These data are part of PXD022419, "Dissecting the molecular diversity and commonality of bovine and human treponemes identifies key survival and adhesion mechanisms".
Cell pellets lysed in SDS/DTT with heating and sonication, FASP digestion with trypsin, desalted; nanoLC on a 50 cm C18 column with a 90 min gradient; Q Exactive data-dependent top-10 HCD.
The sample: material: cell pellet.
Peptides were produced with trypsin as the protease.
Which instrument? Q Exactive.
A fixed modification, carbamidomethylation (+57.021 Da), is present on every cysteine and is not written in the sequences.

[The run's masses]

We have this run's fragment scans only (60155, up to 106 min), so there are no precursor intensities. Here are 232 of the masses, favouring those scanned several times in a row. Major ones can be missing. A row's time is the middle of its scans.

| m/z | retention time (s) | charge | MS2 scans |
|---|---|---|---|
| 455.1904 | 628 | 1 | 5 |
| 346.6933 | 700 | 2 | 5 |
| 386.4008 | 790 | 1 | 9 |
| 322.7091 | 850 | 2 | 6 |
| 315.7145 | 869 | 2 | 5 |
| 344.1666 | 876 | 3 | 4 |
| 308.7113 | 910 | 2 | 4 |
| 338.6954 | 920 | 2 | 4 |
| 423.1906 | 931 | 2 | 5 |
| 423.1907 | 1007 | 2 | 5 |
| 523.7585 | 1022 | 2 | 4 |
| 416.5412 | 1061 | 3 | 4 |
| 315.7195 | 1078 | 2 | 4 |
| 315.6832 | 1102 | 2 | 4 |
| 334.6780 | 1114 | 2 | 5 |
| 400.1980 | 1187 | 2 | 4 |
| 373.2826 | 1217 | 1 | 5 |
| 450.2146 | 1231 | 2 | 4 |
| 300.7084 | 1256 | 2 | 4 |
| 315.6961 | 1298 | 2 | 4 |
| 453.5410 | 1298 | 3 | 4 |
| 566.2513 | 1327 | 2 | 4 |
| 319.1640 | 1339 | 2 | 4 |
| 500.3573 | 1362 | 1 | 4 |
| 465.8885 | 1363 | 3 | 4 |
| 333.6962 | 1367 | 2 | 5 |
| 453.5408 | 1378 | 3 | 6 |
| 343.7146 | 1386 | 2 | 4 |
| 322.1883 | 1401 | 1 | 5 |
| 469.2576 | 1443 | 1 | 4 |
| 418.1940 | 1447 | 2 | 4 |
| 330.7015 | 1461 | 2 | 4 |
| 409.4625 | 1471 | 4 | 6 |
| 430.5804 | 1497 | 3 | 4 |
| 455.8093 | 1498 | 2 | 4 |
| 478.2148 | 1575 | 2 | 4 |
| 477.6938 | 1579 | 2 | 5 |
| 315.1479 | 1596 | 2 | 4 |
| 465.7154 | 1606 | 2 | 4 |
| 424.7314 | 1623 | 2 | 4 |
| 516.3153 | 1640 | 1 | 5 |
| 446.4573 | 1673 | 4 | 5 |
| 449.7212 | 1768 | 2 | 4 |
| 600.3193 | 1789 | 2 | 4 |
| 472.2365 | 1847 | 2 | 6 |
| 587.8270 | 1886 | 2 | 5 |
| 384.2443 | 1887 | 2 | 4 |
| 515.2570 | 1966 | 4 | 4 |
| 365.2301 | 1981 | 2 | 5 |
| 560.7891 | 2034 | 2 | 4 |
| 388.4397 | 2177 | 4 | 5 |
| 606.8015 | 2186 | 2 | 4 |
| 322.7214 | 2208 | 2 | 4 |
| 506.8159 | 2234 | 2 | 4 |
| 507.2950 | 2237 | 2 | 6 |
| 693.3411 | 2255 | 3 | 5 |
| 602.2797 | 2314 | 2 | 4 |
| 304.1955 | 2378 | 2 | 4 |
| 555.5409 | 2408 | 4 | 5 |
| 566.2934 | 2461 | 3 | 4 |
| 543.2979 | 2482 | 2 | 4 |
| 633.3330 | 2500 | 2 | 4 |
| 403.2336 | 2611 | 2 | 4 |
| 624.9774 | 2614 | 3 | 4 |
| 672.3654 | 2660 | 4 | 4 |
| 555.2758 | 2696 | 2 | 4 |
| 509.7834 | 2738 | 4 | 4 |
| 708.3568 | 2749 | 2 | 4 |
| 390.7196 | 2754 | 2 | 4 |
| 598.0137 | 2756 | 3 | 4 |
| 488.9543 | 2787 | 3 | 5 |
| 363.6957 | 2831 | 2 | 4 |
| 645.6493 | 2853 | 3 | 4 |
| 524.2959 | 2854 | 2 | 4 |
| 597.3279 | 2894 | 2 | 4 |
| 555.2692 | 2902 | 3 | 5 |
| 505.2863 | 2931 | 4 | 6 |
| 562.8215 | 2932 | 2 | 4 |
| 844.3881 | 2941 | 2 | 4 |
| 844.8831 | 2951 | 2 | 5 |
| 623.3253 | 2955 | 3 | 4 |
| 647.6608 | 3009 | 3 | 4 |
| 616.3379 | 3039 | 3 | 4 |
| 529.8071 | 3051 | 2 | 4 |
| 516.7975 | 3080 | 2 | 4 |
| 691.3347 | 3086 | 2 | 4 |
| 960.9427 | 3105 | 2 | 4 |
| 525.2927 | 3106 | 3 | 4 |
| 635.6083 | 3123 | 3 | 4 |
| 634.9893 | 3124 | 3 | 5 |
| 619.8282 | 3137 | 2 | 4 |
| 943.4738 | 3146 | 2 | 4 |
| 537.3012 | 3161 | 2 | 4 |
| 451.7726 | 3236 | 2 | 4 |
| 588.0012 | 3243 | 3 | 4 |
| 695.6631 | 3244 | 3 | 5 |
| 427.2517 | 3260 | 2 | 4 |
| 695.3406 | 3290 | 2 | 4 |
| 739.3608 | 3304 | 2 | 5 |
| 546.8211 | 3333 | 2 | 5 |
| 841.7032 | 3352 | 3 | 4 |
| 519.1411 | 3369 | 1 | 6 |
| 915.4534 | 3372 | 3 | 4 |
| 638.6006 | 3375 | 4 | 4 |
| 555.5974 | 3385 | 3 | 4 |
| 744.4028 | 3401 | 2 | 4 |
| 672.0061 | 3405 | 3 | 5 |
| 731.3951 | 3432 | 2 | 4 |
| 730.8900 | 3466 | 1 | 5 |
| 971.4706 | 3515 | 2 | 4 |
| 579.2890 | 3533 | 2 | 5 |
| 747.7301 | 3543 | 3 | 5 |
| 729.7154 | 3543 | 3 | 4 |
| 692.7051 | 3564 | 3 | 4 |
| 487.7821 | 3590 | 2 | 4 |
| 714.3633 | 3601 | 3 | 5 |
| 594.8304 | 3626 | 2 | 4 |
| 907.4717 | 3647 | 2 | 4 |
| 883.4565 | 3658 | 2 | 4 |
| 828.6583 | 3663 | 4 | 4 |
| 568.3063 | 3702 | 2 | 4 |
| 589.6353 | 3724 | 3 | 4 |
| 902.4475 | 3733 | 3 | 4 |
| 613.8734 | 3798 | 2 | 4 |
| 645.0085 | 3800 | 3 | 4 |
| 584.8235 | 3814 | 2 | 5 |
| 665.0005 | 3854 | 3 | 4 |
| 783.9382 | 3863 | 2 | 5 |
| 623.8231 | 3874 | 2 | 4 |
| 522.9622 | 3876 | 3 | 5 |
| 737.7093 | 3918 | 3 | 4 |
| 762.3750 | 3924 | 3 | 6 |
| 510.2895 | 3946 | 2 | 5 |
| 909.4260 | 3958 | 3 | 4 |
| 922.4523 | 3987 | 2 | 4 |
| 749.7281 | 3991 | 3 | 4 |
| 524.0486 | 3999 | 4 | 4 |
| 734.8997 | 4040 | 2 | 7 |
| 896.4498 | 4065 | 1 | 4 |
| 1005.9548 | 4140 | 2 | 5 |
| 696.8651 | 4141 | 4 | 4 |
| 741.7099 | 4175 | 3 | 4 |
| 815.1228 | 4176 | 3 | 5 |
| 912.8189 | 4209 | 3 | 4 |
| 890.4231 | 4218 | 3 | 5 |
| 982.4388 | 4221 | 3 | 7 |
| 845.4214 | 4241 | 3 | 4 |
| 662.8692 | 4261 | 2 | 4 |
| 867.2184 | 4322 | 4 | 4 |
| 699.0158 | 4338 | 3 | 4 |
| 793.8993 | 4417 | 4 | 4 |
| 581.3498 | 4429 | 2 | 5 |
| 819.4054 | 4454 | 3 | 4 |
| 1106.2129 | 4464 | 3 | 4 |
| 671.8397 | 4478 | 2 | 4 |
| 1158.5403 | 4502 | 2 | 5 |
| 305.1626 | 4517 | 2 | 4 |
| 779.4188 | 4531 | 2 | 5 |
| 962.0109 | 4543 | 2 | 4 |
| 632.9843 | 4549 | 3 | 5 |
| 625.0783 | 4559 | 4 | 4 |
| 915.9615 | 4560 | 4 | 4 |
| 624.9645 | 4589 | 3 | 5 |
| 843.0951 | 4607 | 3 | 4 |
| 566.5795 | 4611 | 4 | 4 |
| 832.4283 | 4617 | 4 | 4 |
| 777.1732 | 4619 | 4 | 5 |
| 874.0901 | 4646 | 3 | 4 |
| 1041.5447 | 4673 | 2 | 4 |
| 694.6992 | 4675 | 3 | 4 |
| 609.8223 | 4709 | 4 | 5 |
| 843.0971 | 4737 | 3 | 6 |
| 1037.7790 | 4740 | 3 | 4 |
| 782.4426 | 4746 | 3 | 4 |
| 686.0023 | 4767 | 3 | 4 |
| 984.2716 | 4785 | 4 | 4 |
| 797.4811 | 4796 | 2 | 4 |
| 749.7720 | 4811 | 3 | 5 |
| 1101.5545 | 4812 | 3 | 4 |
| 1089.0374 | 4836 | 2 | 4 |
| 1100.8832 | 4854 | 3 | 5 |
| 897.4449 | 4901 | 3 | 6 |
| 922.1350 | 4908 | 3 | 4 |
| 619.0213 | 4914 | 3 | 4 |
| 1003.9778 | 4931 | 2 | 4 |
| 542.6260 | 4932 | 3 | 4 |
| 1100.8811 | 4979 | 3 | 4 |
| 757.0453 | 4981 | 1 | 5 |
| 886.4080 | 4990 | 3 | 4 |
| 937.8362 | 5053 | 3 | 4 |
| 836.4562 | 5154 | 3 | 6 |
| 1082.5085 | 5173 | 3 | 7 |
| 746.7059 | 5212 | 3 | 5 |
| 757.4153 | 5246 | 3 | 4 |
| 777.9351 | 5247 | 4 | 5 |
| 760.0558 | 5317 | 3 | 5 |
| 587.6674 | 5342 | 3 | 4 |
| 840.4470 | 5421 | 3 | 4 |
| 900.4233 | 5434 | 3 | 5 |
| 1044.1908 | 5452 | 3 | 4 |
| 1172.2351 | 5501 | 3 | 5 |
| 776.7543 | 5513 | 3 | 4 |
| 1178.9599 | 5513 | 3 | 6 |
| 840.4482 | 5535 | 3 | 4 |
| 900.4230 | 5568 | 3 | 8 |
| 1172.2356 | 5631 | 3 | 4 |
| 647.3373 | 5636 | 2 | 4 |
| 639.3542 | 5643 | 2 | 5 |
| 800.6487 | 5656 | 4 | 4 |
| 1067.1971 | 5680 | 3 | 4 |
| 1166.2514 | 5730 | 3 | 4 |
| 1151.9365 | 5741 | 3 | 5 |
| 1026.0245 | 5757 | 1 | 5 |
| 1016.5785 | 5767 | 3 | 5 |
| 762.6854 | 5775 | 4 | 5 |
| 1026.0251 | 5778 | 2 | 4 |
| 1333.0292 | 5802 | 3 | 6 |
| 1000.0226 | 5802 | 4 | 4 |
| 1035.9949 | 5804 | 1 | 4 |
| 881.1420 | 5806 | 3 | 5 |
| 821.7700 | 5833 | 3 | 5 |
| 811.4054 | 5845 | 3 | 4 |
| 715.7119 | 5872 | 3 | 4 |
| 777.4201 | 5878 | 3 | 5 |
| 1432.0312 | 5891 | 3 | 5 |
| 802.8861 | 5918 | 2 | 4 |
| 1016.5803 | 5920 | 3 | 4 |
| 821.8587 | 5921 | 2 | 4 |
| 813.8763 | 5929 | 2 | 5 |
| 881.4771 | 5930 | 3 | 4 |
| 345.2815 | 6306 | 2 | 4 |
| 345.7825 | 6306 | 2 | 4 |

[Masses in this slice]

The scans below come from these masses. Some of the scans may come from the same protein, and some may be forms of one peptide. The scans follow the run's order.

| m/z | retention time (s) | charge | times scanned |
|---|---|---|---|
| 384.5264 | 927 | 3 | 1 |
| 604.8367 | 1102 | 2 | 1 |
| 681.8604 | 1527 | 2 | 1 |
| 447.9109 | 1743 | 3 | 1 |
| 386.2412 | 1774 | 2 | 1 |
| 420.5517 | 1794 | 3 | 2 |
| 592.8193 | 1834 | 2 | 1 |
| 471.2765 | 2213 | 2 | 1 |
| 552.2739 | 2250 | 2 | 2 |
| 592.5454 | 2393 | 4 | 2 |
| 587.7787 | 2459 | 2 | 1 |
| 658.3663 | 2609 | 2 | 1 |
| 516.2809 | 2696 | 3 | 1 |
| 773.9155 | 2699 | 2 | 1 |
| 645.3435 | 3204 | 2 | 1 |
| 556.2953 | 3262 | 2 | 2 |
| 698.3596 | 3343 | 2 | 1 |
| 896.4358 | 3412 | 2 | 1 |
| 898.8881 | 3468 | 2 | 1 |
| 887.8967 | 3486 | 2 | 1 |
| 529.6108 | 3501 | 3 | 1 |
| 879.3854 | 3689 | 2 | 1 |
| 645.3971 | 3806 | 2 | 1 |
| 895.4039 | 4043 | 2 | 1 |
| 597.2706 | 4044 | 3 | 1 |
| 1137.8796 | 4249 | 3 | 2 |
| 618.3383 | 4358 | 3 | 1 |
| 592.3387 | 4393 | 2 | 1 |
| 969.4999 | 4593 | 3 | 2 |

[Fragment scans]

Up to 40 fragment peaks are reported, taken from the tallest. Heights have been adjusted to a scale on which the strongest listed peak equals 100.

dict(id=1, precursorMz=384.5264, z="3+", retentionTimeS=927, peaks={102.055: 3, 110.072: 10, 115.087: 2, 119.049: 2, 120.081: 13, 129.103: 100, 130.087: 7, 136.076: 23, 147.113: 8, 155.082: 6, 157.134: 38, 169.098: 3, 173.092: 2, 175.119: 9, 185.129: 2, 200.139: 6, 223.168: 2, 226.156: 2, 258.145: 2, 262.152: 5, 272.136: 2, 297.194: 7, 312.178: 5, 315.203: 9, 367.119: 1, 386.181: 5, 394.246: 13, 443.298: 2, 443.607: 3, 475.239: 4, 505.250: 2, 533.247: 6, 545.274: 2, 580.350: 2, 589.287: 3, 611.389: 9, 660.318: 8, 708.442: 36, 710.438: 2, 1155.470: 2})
Best hit: EAYKANYHR
Confidence in the match: 85%
From: Aminopeptidase (FUT82_05880, A0A0B7GV72, Treponema phagedenis)
Peak identities:
  102.055 a1
  110.072 Imm-H
  136.076 Imm-Y
  173.092 a2
  175.119 y1
  312.178 y2
  475.239 y3
  545.274 b5-H2O
  589.287 y4
  660.318 y5
Likely also present: AIGAKPPAKPAK (3+), giving y1 147.113, b2 185.129, y3 315.203, y4 443.298, y6 611.389, y7 708.442

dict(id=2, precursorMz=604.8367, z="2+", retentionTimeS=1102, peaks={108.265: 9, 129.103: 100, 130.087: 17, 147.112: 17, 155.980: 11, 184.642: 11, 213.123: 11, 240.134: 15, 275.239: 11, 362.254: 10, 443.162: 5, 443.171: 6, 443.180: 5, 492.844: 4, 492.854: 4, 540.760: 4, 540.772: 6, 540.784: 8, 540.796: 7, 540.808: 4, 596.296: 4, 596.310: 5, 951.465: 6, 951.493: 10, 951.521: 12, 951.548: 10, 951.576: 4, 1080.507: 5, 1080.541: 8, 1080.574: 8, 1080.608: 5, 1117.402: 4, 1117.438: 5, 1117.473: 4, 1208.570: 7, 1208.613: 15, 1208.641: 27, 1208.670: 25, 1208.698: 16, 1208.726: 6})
Best hit: unassigned

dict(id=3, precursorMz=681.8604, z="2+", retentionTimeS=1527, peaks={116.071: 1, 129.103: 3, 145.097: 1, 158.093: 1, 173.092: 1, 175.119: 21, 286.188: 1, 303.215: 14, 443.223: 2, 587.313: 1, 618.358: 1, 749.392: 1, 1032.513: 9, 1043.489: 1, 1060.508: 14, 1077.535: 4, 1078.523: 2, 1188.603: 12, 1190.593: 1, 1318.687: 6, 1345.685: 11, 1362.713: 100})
Best hit: ATLQNNLPGEKR + a sodium ion in place of a proton (+21.982 Da) (site open)
Confidence in the match: 40%
From: Glyceraldehyde-3-phosphate dehydrogenase (gapA, A0A0B7GZA6, Treponema phagedenis), if the peptide is right
Peak identities:
  145.097 a2
  158.093 y1-NH3
  173.092 b2
  175.119 y1
  286.188 y2-NH3
  303.215 y2
  1032.513 a10
  1043.489 b10-NH3
  1060.508 b10
  1077.535 y9
  1188.603 b11
  1362.713 prec

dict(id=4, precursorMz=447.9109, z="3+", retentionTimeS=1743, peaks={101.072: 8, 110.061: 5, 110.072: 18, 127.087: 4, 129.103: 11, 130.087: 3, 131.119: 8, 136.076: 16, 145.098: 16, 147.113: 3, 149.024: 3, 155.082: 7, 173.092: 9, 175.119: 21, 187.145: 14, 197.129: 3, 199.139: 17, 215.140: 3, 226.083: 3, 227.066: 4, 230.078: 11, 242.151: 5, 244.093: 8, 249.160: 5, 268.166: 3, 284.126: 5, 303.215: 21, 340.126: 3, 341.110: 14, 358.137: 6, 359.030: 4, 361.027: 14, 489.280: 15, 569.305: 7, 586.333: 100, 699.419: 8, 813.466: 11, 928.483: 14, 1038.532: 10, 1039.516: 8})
Best hit: ATLQN(deam)NLPGEKR
Confidence in the match: 90%
Runners-up: ATLQNN(deam)LPGEKR (confidence 5%)
The peaks do not settle the modification site.
From: Glyceraldehyde-3-phosphate dehydrogenase (gapA, A0A0B7GZA6, Treponema phagedenis)
Peak identities for the first candidate:
  101.072 Imm-Q
  145.098 a2
  155.082 b2-H2O
  173.092 b2
  175.119 y1
  187.145 internal TL-CO
  197.129 internal TL-H2O
  215.140 internal TL
  230.078 internal N(deam)N
  242.151 internal LQ
  244.093 internal QN(deam)
  268.166 b3-H2O
  284.126 internal PGE
  303.215 y2
  358.137 internal QN(deam)N
  489.280 y4
  569.305 y5-NH3
  586.333 y5
  699.419 y6
  813.466 y7
  928.483 y8
  1038.532 y9-H2O
  1039.516 b10

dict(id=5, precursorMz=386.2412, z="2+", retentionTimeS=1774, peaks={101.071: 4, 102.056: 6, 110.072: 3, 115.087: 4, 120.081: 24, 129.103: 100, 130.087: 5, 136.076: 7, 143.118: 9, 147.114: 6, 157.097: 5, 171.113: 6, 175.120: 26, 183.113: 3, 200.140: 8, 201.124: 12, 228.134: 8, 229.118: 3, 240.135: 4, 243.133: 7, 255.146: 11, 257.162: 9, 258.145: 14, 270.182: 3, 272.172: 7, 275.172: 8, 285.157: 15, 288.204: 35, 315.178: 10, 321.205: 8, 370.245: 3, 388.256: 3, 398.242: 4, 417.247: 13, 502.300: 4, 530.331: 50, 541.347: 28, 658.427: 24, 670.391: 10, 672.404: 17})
Best hit: VGLNIQK
Confidence in the match: 99%
From: Aminopeptidase (FUT82_05880, A0A0B7GV72, Treponema phagedenis)
Peak identities:
  101.071 Imm-Q
  129.103 a2
  130.087 y1-NH3
  147.114 y1
  157.097 b2
  257.162 y2-H2O
  258.145 y2-NH3
  270.182 b3
  275.172 y2
  285.157 internal GLN
  370.245 y3-H2O
  388.256 y3
  398.242 internal GLNI
  502.300 y4
  672.404 y6

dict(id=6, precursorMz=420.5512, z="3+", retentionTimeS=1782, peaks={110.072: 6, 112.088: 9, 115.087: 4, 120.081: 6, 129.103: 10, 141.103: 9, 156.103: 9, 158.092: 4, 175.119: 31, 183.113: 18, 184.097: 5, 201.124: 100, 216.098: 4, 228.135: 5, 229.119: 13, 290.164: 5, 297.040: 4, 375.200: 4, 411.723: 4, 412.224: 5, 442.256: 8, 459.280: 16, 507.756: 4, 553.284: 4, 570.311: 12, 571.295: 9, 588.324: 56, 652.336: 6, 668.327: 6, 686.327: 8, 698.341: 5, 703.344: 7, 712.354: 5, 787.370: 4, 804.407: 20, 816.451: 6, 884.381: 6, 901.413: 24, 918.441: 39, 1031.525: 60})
Best hit: DLLNTDEGARR
Confidence in the match: 99%
From: Aminopeptidase (FUT82_05880, A0A0B7GV72, Treponema phagedenis)
Peak identities:
  112.088 Imm-R-NH3
  158.092 y1-NH3
  175.119 y1
  201.124 a2
  216.098 internal NT
  228.135 internal LN
  229.119 b2
  442.256 y4-NH3
  459.280 y4
  507.756 y9-NH3^2
  570.311 y5-H2O
  571.295 y5-NH3
  588.324 y5
  686.327 y6-NH3
  703.344 y6
  787.370 y7-NH3
  901.413 y8-NH3
  918.441 y8
  1031.525 y9

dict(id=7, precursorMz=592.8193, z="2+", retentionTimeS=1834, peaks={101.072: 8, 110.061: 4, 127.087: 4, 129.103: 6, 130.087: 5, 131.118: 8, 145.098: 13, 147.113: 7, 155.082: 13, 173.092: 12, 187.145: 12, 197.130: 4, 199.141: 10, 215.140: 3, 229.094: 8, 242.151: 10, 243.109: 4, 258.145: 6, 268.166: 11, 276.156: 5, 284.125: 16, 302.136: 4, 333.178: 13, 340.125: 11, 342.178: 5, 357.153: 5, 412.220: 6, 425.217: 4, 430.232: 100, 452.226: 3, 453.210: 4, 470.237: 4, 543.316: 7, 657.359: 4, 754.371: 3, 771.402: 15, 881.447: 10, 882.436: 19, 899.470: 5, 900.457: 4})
Best hit: ATLQNNLPGEK
Confidence in the match: 99%
From: Glyceraldehyde-3-phosphate dehydrogenase (gapA, A0A0B7GZA6, Treponema phagedenis)
Peak identities:
  101.072 Imm-Q
  129.103 y1-H2O
  130.087 y1-NH3
  145.098 a2
  147.113 y1
  155.082 b2-H2O
  173.092 b2
  187.145 internal TL-CO
  197.130 internal TL-H2O
  215.140 internal TL
  229.094 internal NN
  242.151 internal LQ
  243.109 internal QN
  258.145 y2-H2O
  268.166 b3-H2O
  276.156 y2
  284.125 internal PGE
  333.178 y3
  342.178 internal NNL
  357.153 internal QNN
  412.220 y4-H2O
  430.232 y4
  470.237 internal LQNN
  543.316 y5
  657.359 y6
  754.371 y7-NH3
  771.402 y7
  881.447 y8-H2O
  882.436 y8-NH3

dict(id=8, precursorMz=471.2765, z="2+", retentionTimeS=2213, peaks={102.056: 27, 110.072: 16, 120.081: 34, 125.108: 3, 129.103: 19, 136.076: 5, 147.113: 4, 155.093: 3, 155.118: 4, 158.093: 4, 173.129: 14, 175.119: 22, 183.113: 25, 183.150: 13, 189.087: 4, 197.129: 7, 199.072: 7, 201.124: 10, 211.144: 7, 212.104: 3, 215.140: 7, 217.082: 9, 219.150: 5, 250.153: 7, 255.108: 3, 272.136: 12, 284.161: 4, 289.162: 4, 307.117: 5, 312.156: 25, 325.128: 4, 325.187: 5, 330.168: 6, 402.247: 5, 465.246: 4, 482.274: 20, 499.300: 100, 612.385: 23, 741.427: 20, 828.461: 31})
Best hit: LSEIPLNR
Confidence in the match: 99%
From: GTPase Era (era, A0A0B7GUH5, Treponema phagedenis)
Peak identities:
  102.056 Imm-E
  158.093 y1-NH3
  173.129 a2
  175.119 y1
  183.113 b2-H2O
  183.150 internal IP-CO
  189.087 internal SE-CO
  199.072 internal SE-H2O
  201.124 b2
  211.144 internal IP
  217.082 internal SE
  250.153 y4^2
  272.136 y2-NH3
  289.162 y2
  312.156 b3-H2O
  325.187 internal PLN
  330.168 b3
  402.247 y3
  482.274 y4-NH3
  499.300 y4
  612.385 y5
  741.427 y6
  828.461 y7

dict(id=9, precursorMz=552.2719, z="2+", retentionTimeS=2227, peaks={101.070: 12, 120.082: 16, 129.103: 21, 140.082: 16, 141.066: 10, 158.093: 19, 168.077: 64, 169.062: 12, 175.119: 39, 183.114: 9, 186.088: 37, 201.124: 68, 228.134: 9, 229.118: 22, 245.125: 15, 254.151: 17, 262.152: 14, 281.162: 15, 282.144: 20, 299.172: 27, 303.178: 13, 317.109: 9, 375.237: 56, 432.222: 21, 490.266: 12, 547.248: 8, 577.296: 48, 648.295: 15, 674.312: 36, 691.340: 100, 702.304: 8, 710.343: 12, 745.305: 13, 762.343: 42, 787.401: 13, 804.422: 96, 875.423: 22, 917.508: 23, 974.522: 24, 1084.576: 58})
Against scan 6, the neutral mass is about 156.10 Da lighter. The peaks in common include that scan's b2 and y1. Shifted by that mass: scan 6's y4 to 303.178 (y3 here), y5 to 432.222 (y4 here), y6 to 547.248 (y5 here), y8 to 762.343 (y7 here), y9 to 875.423 (y8 here).
Best hit: DLLNTDEGAR
Confidence in the match: 99%
From: Aminopeptidase (FUT82_05880, A0A0B7GV72, Treponema phagedenis)
Peak identities:
  158.093 y1-NH3
  175.119 y1
  201.124 a2
  229.118 b2
  303.178 y3
  432.222 y4
  547.248 y5
  648.295 y6
  745.305 y7-NH3
  762.343 y7
  875.423 y8
Likely also present: QGILNSDISR (2+), giving b2 186.088, y2 262.152, b3 299.172, y3 375.237, y4 490.266, y5 577.296, y6 691.340, y7 804.422, y8 917.508, y9 974.522

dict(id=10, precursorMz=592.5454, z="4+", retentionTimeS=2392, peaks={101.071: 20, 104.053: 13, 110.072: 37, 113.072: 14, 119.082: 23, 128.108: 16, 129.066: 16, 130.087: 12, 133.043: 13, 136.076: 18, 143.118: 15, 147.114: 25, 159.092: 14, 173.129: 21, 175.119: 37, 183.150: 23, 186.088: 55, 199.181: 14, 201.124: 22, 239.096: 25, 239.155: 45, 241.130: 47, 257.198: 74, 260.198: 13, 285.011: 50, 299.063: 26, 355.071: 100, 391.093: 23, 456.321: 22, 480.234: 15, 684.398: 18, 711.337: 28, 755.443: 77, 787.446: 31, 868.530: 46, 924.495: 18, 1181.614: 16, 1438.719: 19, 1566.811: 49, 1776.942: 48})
Best hit: VTCDDPIKAWQEHNEQLKR
Confidence in the match: 90%
From: Aminopeptidase (FUT82_05880, A0A0B7GV72, Treponema phagedenis)
Peak identities:
  101.071 Imm-Q
  110.072 Imm-H
  133.043 Imm-C(cam)
  159.092 Imm-W
  173.129 a2
  175.119 y1
  201.124 b2
  391.093 internal CDD
  711.337 y11-NH3^2
  787.446 y6
  924.495 y7
  1181.614 y9
  1438.719 y11
  1566.811 y12
  1776.942 y14

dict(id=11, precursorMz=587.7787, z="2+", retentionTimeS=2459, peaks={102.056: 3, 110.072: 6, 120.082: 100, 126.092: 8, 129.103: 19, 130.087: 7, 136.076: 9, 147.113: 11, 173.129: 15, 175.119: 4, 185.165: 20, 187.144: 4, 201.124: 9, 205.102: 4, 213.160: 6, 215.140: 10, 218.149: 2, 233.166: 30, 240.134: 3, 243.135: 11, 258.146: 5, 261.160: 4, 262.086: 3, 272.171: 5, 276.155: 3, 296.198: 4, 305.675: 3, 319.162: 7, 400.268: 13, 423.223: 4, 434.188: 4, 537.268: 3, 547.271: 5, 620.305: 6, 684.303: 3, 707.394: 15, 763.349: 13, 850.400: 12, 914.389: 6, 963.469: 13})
Best hit: FLTEM(ox)NFEK
Confidence in the match: 99%
From: Aminopeptidase (FUT82_05880, A0A0B7GV72, Treponema phagedenis)
Peak identities:
  102.056 Imm-E
  120.082 Imm-F
  129.103 y1-H2O
  130.087 y1-NH3
  147.113 y1
  187.144 internal LT-CO
  215.140 internal LT
  233.166 a2
  258.146 y2-H2O
  261.160 b2
  262.086 internal M(ox)N
  276.155 y2
  423.223 y3
  537.268 y4
  620.305 y5-CH4SO
  684.303 y5
  850.400 y7-CH4SO
  914.389 y7
Likely also present: LVTVTDIDGDK (2+), giving b2 213.160, y3 319.162, y4 434.188, y5 547.271, y7 763.349, y9 963.469

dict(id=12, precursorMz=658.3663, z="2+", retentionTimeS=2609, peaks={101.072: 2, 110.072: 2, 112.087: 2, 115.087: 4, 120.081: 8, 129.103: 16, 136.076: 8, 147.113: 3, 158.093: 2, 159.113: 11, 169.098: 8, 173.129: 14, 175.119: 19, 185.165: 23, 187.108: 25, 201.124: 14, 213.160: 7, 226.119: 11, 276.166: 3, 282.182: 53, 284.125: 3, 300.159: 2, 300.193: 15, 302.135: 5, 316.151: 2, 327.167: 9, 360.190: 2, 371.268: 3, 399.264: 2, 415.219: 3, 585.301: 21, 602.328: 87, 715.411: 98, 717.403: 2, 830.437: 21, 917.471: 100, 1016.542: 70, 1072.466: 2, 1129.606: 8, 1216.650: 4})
Best hit: VSIVSDIPQTTR
Confidence in the match: 99%
From: GTPase Era (era, A0A0B7GUH5, Treponema phagedenis)
Peak identities:
  101.072 Imm-Q
  112.087 Imm-R-NH3
  158.093 y1-NH3
  159.113 a2
  169.098 b2-H2O
  173.129 internal SI-CO
  175.119 y1
  185.165 internal IV-CO
  187.108 b2
  201.124 internal SI
  213.160 internal IV
  226.119 internal PQ
  276.166 y2
  282.182 b3-H2O
  284.125 internal VSD-H2O
  300.193 b3
  302.135 internal VSD
  316.151 internal SDI
  327.167 internal PQT
  360.190 y3-NH3
  371.268 a4
  399.264 b4
  415.219 internal IVSD
  585.301 y5-NH3
  602.328 y5
  715.411 y6
  830.437 y7
  917.471 y8
  1016.542 y9
  1216.650 y11

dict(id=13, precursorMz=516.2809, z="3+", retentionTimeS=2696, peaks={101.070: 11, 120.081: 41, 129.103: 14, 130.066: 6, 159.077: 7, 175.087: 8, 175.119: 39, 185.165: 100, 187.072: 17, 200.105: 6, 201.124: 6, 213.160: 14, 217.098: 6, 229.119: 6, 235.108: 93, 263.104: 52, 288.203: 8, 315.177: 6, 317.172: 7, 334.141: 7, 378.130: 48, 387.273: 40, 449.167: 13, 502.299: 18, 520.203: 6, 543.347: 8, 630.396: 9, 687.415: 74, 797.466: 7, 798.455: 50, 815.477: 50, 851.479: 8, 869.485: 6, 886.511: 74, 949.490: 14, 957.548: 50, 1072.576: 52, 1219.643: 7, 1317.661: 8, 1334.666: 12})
Best hit: VIDFDAAQGKDVLR
Confidence in the match: 99%
From: Aminopeptidase (FUT82_05880, A0A0B7GV72, Treponema phagedenis)
Peak identities:
  101.070 Imm-Q
  120.081 Imm-F
  159.077 internal DA-CO
  175.119 y1
  185.165 a2
  187.072 internal DA
  200.105 internal AQ
  201.124 internal ID-CO
  213.160 b2
  229.119 internal ID
  235.108 internal DF-CO
  263.104 internal DF
  288.203 y2
  334.141 internal FDA
  378.130 internal DFD
  387.273 y3
  449.167 internal DFDA
  502.299 y4
  630.396 y5
  687.415 y6
  797.466 y7-H2O
  798.455 y7-NH3
  815.477 y7
  869.485 y8-NH3
  886.511 y8
  957.548 y9
  1072.576 y10
  1219.643 y11
  1334.666 y12

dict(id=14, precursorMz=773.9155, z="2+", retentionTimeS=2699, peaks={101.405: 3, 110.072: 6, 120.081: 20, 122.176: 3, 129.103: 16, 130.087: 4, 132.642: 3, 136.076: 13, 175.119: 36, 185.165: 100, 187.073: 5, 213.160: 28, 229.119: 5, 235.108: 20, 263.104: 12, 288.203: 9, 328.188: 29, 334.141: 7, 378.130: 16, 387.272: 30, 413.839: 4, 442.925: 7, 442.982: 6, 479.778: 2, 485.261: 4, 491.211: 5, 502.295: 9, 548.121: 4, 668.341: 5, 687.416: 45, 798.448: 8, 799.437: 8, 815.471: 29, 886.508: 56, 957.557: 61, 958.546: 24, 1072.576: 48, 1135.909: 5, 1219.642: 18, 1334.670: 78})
The same neutral mass as scan 13, at another charge and at about the same time. Recurring here: scan 13's y4, y6, y7, y8, y9, y10, y11 and y12.
Best hit: VIDFDAAQGKDVLR
Confidence in the match: 99%
From: Aminopeptidase (FUT82_05880, A0A0B7GV72, Treponema phagedenis)
Peak identities:
  120.081 Imm-F
  175.119 y1
  185.165 a2
  187.073 internal DA
  213.160 b2
  229.119 internal ID
  235.108 internal DF-CO
  263.104 internal DF
  288.203 y2
  328.188 b3
  334.141 internal FDA
  378.130 internal DFD
  387.272 y3
  491.211 internal IDFD
  502.295 y4
  687.416 y6
  798.448 y7-NH3
  815.471 y7
  886.508 y8
  957.557 y9
  1072.576 y10
  1219.642 y11
  1334.670 y12

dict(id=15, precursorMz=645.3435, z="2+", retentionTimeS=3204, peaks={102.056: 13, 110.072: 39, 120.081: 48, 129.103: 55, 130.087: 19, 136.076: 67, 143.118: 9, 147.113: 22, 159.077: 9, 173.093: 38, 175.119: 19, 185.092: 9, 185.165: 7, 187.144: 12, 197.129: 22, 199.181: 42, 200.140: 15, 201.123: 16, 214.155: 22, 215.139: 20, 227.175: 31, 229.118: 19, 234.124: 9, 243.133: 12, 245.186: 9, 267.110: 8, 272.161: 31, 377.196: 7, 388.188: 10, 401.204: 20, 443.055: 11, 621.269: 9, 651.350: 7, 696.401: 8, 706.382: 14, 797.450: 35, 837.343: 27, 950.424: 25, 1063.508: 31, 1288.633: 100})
Best hit: LIILTDEDAMR
Confidence in the match: 99%
From: Chloride transporter, ClC family (FUT82_07115, A0A0B7GUF3, Treponema phagedenis)
Peak identities:
  102.056 Imm-E
  175.119 y1
  199.181 a2
  227.175 b2
  377.196 y3
  621.269 y5
  837.343 y7
  950.424 y8
  1063.508 y9

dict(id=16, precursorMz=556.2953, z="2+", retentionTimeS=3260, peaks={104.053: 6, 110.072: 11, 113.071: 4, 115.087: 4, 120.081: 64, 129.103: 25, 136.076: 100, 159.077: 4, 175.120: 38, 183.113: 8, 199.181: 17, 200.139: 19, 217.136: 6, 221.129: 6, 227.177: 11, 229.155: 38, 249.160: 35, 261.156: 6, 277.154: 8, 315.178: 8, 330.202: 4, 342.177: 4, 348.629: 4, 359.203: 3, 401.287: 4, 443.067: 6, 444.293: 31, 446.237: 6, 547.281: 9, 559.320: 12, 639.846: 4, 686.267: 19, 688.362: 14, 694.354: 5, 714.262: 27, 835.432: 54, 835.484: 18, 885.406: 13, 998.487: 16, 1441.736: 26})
Best hit: IYFEDVGLR
Confidence in the match: 99%
From: ATP-binding protein (FUT82_12505, A0AAE6IUU1, Treponema phagedenis)
Peak identities:
  120.081 Imm-F
  136.076 Imm-Y
  175.120 y1
  249.160 a2
  277.154 b2
  444.293 y4
  559.320 y5
  688.362 y6
  835.432 y7
  998.487 y8

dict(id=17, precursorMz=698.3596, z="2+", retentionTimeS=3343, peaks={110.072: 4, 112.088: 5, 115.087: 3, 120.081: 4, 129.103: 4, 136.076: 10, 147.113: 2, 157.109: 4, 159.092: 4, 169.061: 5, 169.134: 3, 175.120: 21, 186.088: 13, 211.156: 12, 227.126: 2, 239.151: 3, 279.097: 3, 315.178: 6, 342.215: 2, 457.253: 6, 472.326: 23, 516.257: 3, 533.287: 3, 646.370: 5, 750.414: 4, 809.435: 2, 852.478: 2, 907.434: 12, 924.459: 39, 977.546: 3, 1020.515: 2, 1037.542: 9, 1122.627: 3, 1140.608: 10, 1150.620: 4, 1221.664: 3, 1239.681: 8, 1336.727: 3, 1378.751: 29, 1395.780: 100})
Best hit: GQIVDGFHFTFK
Confidence in the match: 60%
From: Aminopeptidase (FUT82_05880, A0A0B7GV72, Treponema phagedenis), if the peptide is right
Peak identities:
  110.072 Imm-H
  120.081 Imm-F
  129.103 y1-H2O
  147.113 y1
  169.061 b2-NH3
  186.088 b2
Likely also present: RVYNIYDIIAR (2+), giving y1 175.120, y4 472.326, b4 533.287, b5 646.370, y6 750.414, b6 809.435, b7 924.459, y8 977.546, b8 1037.542, y9 1140.608, b9 1150.620, b10 1221.664, y10 1239.681

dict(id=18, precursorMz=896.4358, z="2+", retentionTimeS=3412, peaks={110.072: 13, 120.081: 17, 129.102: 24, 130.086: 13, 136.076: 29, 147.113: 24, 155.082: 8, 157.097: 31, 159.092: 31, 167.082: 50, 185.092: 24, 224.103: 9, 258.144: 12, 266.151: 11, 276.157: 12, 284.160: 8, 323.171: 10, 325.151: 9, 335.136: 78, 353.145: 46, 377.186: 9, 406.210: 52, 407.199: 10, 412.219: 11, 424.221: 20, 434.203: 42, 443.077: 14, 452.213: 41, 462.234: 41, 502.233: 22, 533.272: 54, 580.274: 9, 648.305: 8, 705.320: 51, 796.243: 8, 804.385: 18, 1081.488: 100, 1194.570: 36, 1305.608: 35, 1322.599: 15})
Best hit: EGPSVQIGGYVGDAWEK
Confidence in the match: 99%
From: Chloride transporter, ClC family (FUT82_07115, A0A0B7GUF3, Treponema phagedenis)
Peak identities:
  129.102 y1-H2O
  130.086 y1-NH3
  136.076 Imm-Y
  147.113 y1
  155.082 internal GP
  157.097 internal VG
  159.092 Imm-W
  167.082 internal PS-H2O
  185.092 internal PS
  258.144 y2-H2O
  266.151 internal PSV-H2O
  276.157 y2
  284.160 internal PSV
  353.145 b4-H2O
  412.219 internal PSVQ
  452.213 b5-H2O
  462.234 y3
  533.272 y4
  580.274 b6-H2O
  648.305 y5
  705.320 y6
  804.385 y7
  1081.488 y10
  1194.570 y11
  1305.608 y12-NH3

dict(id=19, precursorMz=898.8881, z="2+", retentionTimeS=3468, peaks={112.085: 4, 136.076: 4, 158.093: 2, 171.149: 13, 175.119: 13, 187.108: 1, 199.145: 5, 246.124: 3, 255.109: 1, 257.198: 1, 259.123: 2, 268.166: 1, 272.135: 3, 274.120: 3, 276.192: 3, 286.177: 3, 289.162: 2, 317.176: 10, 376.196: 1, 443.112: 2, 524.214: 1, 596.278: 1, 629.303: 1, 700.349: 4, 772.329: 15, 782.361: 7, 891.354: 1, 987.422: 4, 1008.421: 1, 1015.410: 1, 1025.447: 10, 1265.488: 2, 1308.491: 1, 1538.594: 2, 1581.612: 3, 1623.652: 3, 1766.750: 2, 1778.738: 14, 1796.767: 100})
Best hit: VVSWYDNEWGYSNR with a sodium ion in place of a proton (+21.982 Da); the site is not settled
Confidence in the match: 90%
From: Glyceraldehyde-3-phosphate dehydrogenase (gapA, A0A0B7GZA6, Treponema phagedenis)
Peak identities:
  136.076 Imm-Y
  158.093 y1-NH3
  171.149 a2
  175.119 y1
  199.145 b2
  268.166 b3-H2O
  272.135 y2-NH3
  286.177 b3
  289.162 y2
  376.196 y3
  596.278 y5
  772.329 b6
  782.361 y6
  987.422 a8
  1008.421 y8-NH3
  1015.410 b8
  1025.447 y8
  1308.491 y10-NH3
  1581.612 y12-NH3
  1796.767 prec

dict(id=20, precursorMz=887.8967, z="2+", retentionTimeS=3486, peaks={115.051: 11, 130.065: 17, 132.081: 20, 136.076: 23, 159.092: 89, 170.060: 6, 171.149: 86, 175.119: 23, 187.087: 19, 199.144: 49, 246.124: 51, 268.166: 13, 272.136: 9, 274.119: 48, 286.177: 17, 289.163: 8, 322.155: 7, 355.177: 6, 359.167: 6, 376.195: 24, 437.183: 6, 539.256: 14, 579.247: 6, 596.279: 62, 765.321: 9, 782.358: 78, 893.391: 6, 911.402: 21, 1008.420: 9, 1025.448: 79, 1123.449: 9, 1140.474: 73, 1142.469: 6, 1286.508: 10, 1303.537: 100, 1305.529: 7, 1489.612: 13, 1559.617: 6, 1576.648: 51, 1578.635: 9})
Compared with scan 19, the neutral mass is about 21.98 Da lighter. Shared peaks include that scan's b2, b3, y1, y2, y3, y5, y6 and y8.
Best hit: VVSWYDNEWGYSNR
Confidence in the match: 99%
From: Glyceraldehyde-3-phosphate dehydrogenase (gapA, A0A0B7GZA6, Treponema phagedenis)
Peak identities:
  136.076 Imm-Y
  159.092 Imm-W
  171.149 a2
  175.119 y1
  199.144 b2
  246.124 internal SW-CO
  268.166 b3-H2O
  272.136 y2-NH3
  274.119 internal SW
  286.177 b3
  289.163 y2
  359.167 y3-NH3
  376.195 y3
  437.183 internal SWY
  539.256 y4
  596.279 y5
  782.358 y6
  893.391 y7-H2O
  911.402 y7
  1008.420 y8-NH3
  1025.448 y8
  1123.449 y9-NH3
  1140.474 y9
  1286.508 y10-NH3
  1303.537 y10
  1489.612 y11
  1559.617 y12-NH3
  1576.648 y12

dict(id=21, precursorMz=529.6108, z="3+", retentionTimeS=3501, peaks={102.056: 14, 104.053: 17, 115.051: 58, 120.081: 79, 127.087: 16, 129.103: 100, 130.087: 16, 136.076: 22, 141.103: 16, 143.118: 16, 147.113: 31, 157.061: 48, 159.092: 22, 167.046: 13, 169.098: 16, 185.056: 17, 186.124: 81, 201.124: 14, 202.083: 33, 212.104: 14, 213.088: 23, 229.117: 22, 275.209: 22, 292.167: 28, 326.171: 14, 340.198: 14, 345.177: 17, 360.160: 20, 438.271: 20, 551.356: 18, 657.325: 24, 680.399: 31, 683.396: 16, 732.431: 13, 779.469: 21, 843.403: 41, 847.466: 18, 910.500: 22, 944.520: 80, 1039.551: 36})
Best hit: DVLRDLLNTDEGAR
Confidence in the match: 60%
From: Aminopeptidase (FUT82_05880, A0A0B7GV72, Treponema phagedenis), if the peptide is right
Peak identities:
  102.056 Imm-E
Likely also present: SNPNKLFTAVEMVELYKK (4+), giving y1 147.113, b2 202.083, y2 275.209, y3 438.271, y4 551.356, y5 680.399, y6 779.469, y8 1039.551

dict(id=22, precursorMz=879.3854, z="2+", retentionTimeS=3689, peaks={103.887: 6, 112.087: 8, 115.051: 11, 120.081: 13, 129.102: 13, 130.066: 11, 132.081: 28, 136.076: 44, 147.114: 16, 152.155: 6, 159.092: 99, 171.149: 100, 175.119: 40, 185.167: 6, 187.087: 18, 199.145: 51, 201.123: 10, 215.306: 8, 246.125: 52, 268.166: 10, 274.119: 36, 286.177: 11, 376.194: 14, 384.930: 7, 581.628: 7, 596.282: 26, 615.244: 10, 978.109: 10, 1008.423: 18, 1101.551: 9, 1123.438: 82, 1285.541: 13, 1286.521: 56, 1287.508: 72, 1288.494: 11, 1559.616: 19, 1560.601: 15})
Relative to scan 20, the neutral mass is about 17.02 Da lighter. Recurring here: that scan's b2, b3, y1, y3 and y5. Shifted by that mass: scan 20's y8 to 1008.423, y9 to 1123.438, y10 to 1286.521, y12 to 1559.616.
Best hit: VVSWYDN(-nh3)EWGYSNR
Confidence in the match: 70%
From: Glyceraldehyde-3-phosphate dehydrogenase (gapA, A0A0B7GZA6, Treponema phagedenis), if the peptide is right
Peak identities:
  112.087 Imm-R-NH3
  136.076 Imm-Y
  159.092 Imm-W
  171.149 a2
  175.119 y1
  199.145 b2
  246.125 internal SW-CO
  268.166 b3-H2O
  274.119 internal SW
  286.177 b3
  376.194 y3
  596.282 y5
  1008.423 y8
  1123.438 y9
  1286.521 y10
  1559.616 y12

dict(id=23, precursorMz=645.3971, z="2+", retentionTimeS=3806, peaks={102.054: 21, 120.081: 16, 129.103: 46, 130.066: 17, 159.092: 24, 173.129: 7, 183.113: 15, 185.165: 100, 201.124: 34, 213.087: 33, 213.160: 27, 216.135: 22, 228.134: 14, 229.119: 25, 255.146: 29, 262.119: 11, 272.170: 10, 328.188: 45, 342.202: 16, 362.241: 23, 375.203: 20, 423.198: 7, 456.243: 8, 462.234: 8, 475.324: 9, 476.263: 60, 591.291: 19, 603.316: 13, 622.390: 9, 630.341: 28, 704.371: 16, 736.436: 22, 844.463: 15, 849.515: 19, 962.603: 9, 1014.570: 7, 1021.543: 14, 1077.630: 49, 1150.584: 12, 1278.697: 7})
Best hit: VIDLLNFISKK
Confidence in the match: 99%
From: Glyceraldehyde-3-phosphate dehydrogenase (gapA, A0A0B7GZA6, Treponema phagedenis)
Peak identities:
  120.081 Imm-F
  129.103 y1-H2O
  185.165 a2
  213.160 b2
  328.188 b3
  342.202 internal IDL
  362.241 y3
  375.203 internal LNF
  456.243 internal DLLN
  462.234 internal NFIS
  475.324 y4
  622.390 y5
  736.436 y6
  849.515 y7
  962.603 y8
  1077.630 y9
Likely also present: LSEPDIKEGFILDGFPR (3+), giving b2 201.124, y2 272.170, y4 476.263, y5 591.291, y6 704.371, y9 1021.543, y10 1150.584

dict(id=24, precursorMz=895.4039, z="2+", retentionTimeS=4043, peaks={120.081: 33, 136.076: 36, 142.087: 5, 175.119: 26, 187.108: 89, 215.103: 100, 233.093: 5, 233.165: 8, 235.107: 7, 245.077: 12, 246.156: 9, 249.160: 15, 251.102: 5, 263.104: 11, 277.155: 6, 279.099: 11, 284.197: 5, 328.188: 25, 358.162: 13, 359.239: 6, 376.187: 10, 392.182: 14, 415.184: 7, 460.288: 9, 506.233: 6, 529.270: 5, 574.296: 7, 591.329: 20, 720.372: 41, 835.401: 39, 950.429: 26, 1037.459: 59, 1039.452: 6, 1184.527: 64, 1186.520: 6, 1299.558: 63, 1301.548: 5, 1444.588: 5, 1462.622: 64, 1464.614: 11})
Best hit: DVIYDFSDDEMTLAR
Confidence in the match: 99%
From: Aminopeptidase (FUT82_05880, A0A0B7GV72, Treponema phagedenis)
Peak identities:
  120.081 Imm-F
  136.076 Imm-Y
  175.119 y1
  187.108 a2
  215.103 b2
  235.107 internal FS
  245.077 internal DE
  246.156 y2
  249.160 internal IY-CO
  251.102 internal YD-CO
  263.104 internal DF
  277.155 internal IY
  279.099 internal YD
  328.188 b3
  359.239 y3
  392.182 internal IYD
  460.288 y4
  591.329 y5
  720.372 y6
  835.401 y7
  950.429 y8
  1037.459 y9
  1184.527 y10
  1299.558 y11
  1462.622 y12

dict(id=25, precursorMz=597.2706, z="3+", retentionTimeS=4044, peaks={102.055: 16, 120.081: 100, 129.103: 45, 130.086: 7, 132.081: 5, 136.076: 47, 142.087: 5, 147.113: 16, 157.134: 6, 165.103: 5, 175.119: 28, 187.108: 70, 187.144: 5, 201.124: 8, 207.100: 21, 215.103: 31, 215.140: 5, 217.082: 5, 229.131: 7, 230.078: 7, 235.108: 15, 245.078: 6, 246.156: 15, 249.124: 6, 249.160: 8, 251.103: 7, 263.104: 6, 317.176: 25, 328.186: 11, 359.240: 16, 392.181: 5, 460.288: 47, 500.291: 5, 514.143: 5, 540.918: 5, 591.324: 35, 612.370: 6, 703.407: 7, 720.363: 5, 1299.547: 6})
Same neutral mass as scan 24, at another charge and at about the same time. Shared peaks include that scan's b3, y1, y2, y3, y4, y5, y6 and y11.
Best hit: DVIYDFSDDEMTLAR
Confidence in the match: 99%
From: Aminopeptidase (FUT82_05880, A0A0B7GV72, Treponema phagedenis)
Peak identities:
  102.055 Imm-E
  120.081 Imm-F
  136.076 Imm-Y
  175.119 y1
  187.108 a2
  187.144 internal TL-CO
  215.103 b2
  215.140 internal TL
  217.082 internal DE-CO
  229.131 y2-NH3
  235.108 internal FS
  245.078 internal DE
  246.156 y2
  263.104 internal DF
  328.186 b3
  359.240 y3
  392.181 internal IYD
  460.288 y4
  591.324 y5
  720.363 y6
  1299.547 y11

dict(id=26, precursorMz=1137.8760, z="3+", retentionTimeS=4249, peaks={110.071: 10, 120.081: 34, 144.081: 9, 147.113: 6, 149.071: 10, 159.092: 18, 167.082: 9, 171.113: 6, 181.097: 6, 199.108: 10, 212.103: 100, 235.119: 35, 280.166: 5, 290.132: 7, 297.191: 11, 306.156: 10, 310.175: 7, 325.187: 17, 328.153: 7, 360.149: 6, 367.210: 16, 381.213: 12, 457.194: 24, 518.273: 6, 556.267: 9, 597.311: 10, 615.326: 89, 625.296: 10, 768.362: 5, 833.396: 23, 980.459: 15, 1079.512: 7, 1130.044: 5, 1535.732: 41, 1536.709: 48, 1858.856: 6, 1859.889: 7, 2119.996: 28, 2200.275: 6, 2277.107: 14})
Best hit: WMGGSAQTLSGVEFTPNIPTEEVFSMPHAYK
Confidence in the match: 90%
From: Aminopeptidase (FUT82_05880, A0A0B7GV72, Treponema phagedenis)
Peak identities:
  110.071 Imm-H
  120.081 Imm-F
  147.113 y1
  159.092 Imm-W
  171.113 internal TP-CO
  181.097 internal TP-H2O
  199.108 internal TP
  212.103 internal PN
  235.119 internal PH
  290.132 a2
  306.156 internal PHA
  310.175 y2
  325.187 internal PNI
  381.213 y3
  457.194 internal PTEE
  518.273 y4
  615.326 y5
  768.362 y13^2
  833.396 y7
  980.459 y8
  1535.732 y13
  1858.856 b18-H2O
  1859.889 y16

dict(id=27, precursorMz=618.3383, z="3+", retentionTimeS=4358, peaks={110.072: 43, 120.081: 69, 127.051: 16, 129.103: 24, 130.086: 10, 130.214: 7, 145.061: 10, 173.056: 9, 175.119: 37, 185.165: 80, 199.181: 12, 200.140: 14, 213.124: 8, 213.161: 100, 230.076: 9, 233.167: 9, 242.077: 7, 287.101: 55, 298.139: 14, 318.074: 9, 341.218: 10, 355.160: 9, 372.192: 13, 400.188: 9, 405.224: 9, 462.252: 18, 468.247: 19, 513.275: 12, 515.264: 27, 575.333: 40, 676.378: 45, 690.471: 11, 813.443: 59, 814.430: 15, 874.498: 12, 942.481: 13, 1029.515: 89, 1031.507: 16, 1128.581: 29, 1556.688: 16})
Best hit: GDNLLVLVSEHTLGMVR
Confidence in the match: 99%
From: Aminopeptidase (FUT82_05880, A0A0B7GV72, Treponema phagedenis)
Peak identities:
  110.072 Imm-H
  145.061 a2
  173.056 b2
  175.119 y1
  185.165 internal LV-CO
  213.161 internal LV
  230.076 internal DN
  287.101 b3
  341.218 internal NLL
  372.192 a4
  400.188 b4
  405.224 y3
  462.252 y4
  513.275 b5
  515.264 y9^2
  575.333 y5
  676.378 y6
  813.443 y7
  942.481 y8
  1029.515 y9
  1128.581 y10

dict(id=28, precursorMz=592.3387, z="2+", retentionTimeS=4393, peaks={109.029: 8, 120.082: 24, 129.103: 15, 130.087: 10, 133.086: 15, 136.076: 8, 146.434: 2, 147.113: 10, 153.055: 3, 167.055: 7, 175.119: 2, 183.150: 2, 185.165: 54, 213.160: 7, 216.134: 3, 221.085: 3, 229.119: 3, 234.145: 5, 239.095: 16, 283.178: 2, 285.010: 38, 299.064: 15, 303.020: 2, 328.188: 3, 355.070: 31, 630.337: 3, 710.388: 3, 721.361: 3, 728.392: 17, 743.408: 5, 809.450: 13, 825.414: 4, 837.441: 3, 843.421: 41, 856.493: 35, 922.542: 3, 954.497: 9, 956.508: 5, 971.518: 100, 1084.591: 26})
Best hit: no reliable match

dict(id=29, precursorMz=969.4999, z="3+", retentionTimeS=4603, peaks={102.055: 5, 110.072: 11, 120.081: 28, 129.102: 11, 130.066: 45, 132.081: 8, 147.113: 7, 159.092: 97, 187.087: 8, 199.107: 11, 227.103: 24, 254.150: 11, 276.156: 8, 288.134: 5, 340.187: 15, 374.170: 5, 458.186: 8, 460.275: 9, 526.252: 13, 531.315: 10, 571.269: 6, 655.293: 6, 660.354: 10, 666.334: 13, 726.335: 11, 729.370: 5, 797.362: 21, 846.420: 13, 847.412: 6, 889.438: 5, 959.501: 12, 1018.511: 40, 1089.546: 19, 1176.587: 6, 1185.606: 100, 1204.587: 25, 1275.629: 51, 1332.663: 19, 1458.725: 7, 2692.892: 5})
Best hit: WTVAAHPSPAWALSVFPELGEEAAIEK
Confidence in the match: 99%
From: Aminopeptidase (FUT82_05880, A0A0B7GV72, Treponema phagedenis)
Peak identities:
  102.055 Imm-E
  110.072 Imm-H
  120.081 Imm-F
  129.102 y1-H2O
  130.066 y2-NH3^2
  147.113 y1
  159.092 Imm-W
  199.107 internal PE-CO
  227.103 internal PE
  276.156 y2
  288.134 b2
  340.187 internal PEL
  374.170 internal FPE
  460.275 y4
  526.252 internal PELGE
  531.315 y5
  655.293 internal PELGEE
  660.354 y6
  666.334 b6
  729.370 b14-H2O^2
  846.420 y8
  959.501 y9
  1018.511 b10
  1176.587 a11
  1185.606 y11
  1204.587 b11
  1275.629 b12
  1332.663 y12

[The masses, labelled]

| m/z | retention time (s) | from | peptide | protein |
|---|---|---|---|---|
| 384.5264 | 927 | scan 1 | EAYKANYHR | Aminopeptidase (A0A0B7GV72) |
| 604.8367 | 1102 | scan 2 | no label | - |
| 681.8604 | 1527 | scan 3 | ATLQNNLPGEKR, carrying a sodium ion in place of a proton (+21.982 Da) at an undetermined site (only a guess) | gapA, if the peptide is right |
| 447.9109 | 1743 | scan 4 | ATLQN(deam)NLPGEKR (site uncertain) | gapA |
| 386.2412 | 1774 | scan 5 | VGLNIQK | Aminopeptidase (A0A0B7GV72) |
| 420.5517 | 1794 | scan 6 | DLLNTDEGARR | Aminopeptidase (A0A0B7GV72) |
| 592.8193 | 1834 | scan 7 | ATLQNNLPGEK | gapA |
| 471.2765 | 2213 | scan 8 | LSEIPLNR | era |
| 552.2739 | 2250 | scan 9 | DLLNTDEGAR | Aminopeptidase (A0A0B7GV72) |
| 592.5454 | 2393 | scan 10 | VTCDDPIKAWQEHNEQLKR | Aminopeptidase (A0A0B7GV72) |
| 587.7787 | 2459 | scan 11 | FLTEM(ox)NFEK | Aminopeptidase (A0A0B7GV72) |
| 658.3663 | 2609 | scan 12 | VSIVSDIPQTTR | era |
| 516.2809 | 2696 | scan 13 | VIDFDAAQGKDVLR | Aminopeptidase (A0A0B7GV72) |
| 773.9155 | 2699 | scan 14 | VIDFDAAQGKDVLR | Aminopeptidase (A0A0B7GV72) |
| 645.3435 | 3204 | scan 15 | LIILTDEDAMR | Chloride transporter, ClC family (A0A0B7GUF3) |
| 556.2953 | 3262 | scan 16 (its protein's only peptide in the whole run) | IYFEDVGLR | ATP-binding protein (A0AAE6IUU1) (rests on one peptide) |
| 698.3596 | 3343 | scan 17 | GQIVDGFHFTFK (uncertain) | Aminopeptidase (A0A0B7GV72), if the peptide is right |
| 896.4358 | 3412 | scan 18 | EGPSVQIGGYVGDAWEK | Chloride transporter, ClC family (A0A0B7GUF3) |
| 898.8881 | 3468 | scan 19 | VVSWYDNEWGYSNR and a sodium ion in place of a proton (+21.982 Da), position not fixed by the fragments | gapA |
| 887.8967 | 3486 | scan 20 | VVSWYDNEWGYSNR | gapA |
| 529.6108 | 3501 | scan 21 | DVLRDLLNTDEGAR (uncertain) | Aminopeptidase (A0A0B7GV72), if the peptide is right |
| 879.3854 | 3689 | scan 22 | VVSWYDN(-nh3)EWGYSNR (uncertain) | gapA, if the peptide is right |
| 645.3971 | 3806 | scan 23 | VIDLLNFISKK | gapA |
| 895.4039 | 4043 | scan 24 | DVIYDFSDDEMTLAR | Aminopeptidase (A0A0B7GV72) |
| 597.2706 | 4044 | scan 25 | DVIYDFSDDEMTLAR | Aminopeptidase (A0A0B7GV72) |
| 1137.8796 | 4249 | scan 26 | WMGGSAQTLSGVEFTPNIPTEEVFSMPHAYK | Aminopeptidase (A0A0B7GV72) |
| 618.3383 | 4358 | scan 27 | GDNLLVLVSEHTLGMVR | Aminopeptidase (A0A0B7GV72) |
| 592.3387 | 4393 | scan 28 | no label | - |
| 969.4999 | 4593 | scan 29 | WTVAAHPSPAWALSVFPELGEEAAIEK | Aminopeptidase (A0A0B7GV72) |

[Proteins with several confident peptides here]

- Scans 1, 5, 6, 9, 10, 11, 13, 14, 24, 25, 26, 27 and 29: 11 peptides of Aminopeptidase (FUT82_05880, A0A0B7GV72, Treponema phagedenis). These scans cover residues 16-39, 52-66, 88-96, 140-166, 177-195, 199-207, 227-257 and 287-311 of its 408 residues. Scans 17 and 21 may belong here too.
- Scans 4, 7, 19, 20 and 23: 4 peptides of Glyceraldehyde-3-phosphate dehydrogenase (gapA, A0A0B7GZA6, Treponema phagedenis). These scans cover residues 311-322 and 326-350 of its 350 residues. Scans 3 and 22 may belong here too.
- Scans 8 and 12: 2 peptides of GTPase Era (era, A0A0B7GUH5, Treponema phagedenis). These scans cover residues 28-39 and 139-146 of its 295 residues.
- Scans 15 and 18: 2 peptides of Chloride transporter, ClC family (FUT82_07115, A0A0B7GUF3, Treponema phagedenis). These scans cover residues 135-151 and 502-512 of its 525 residues.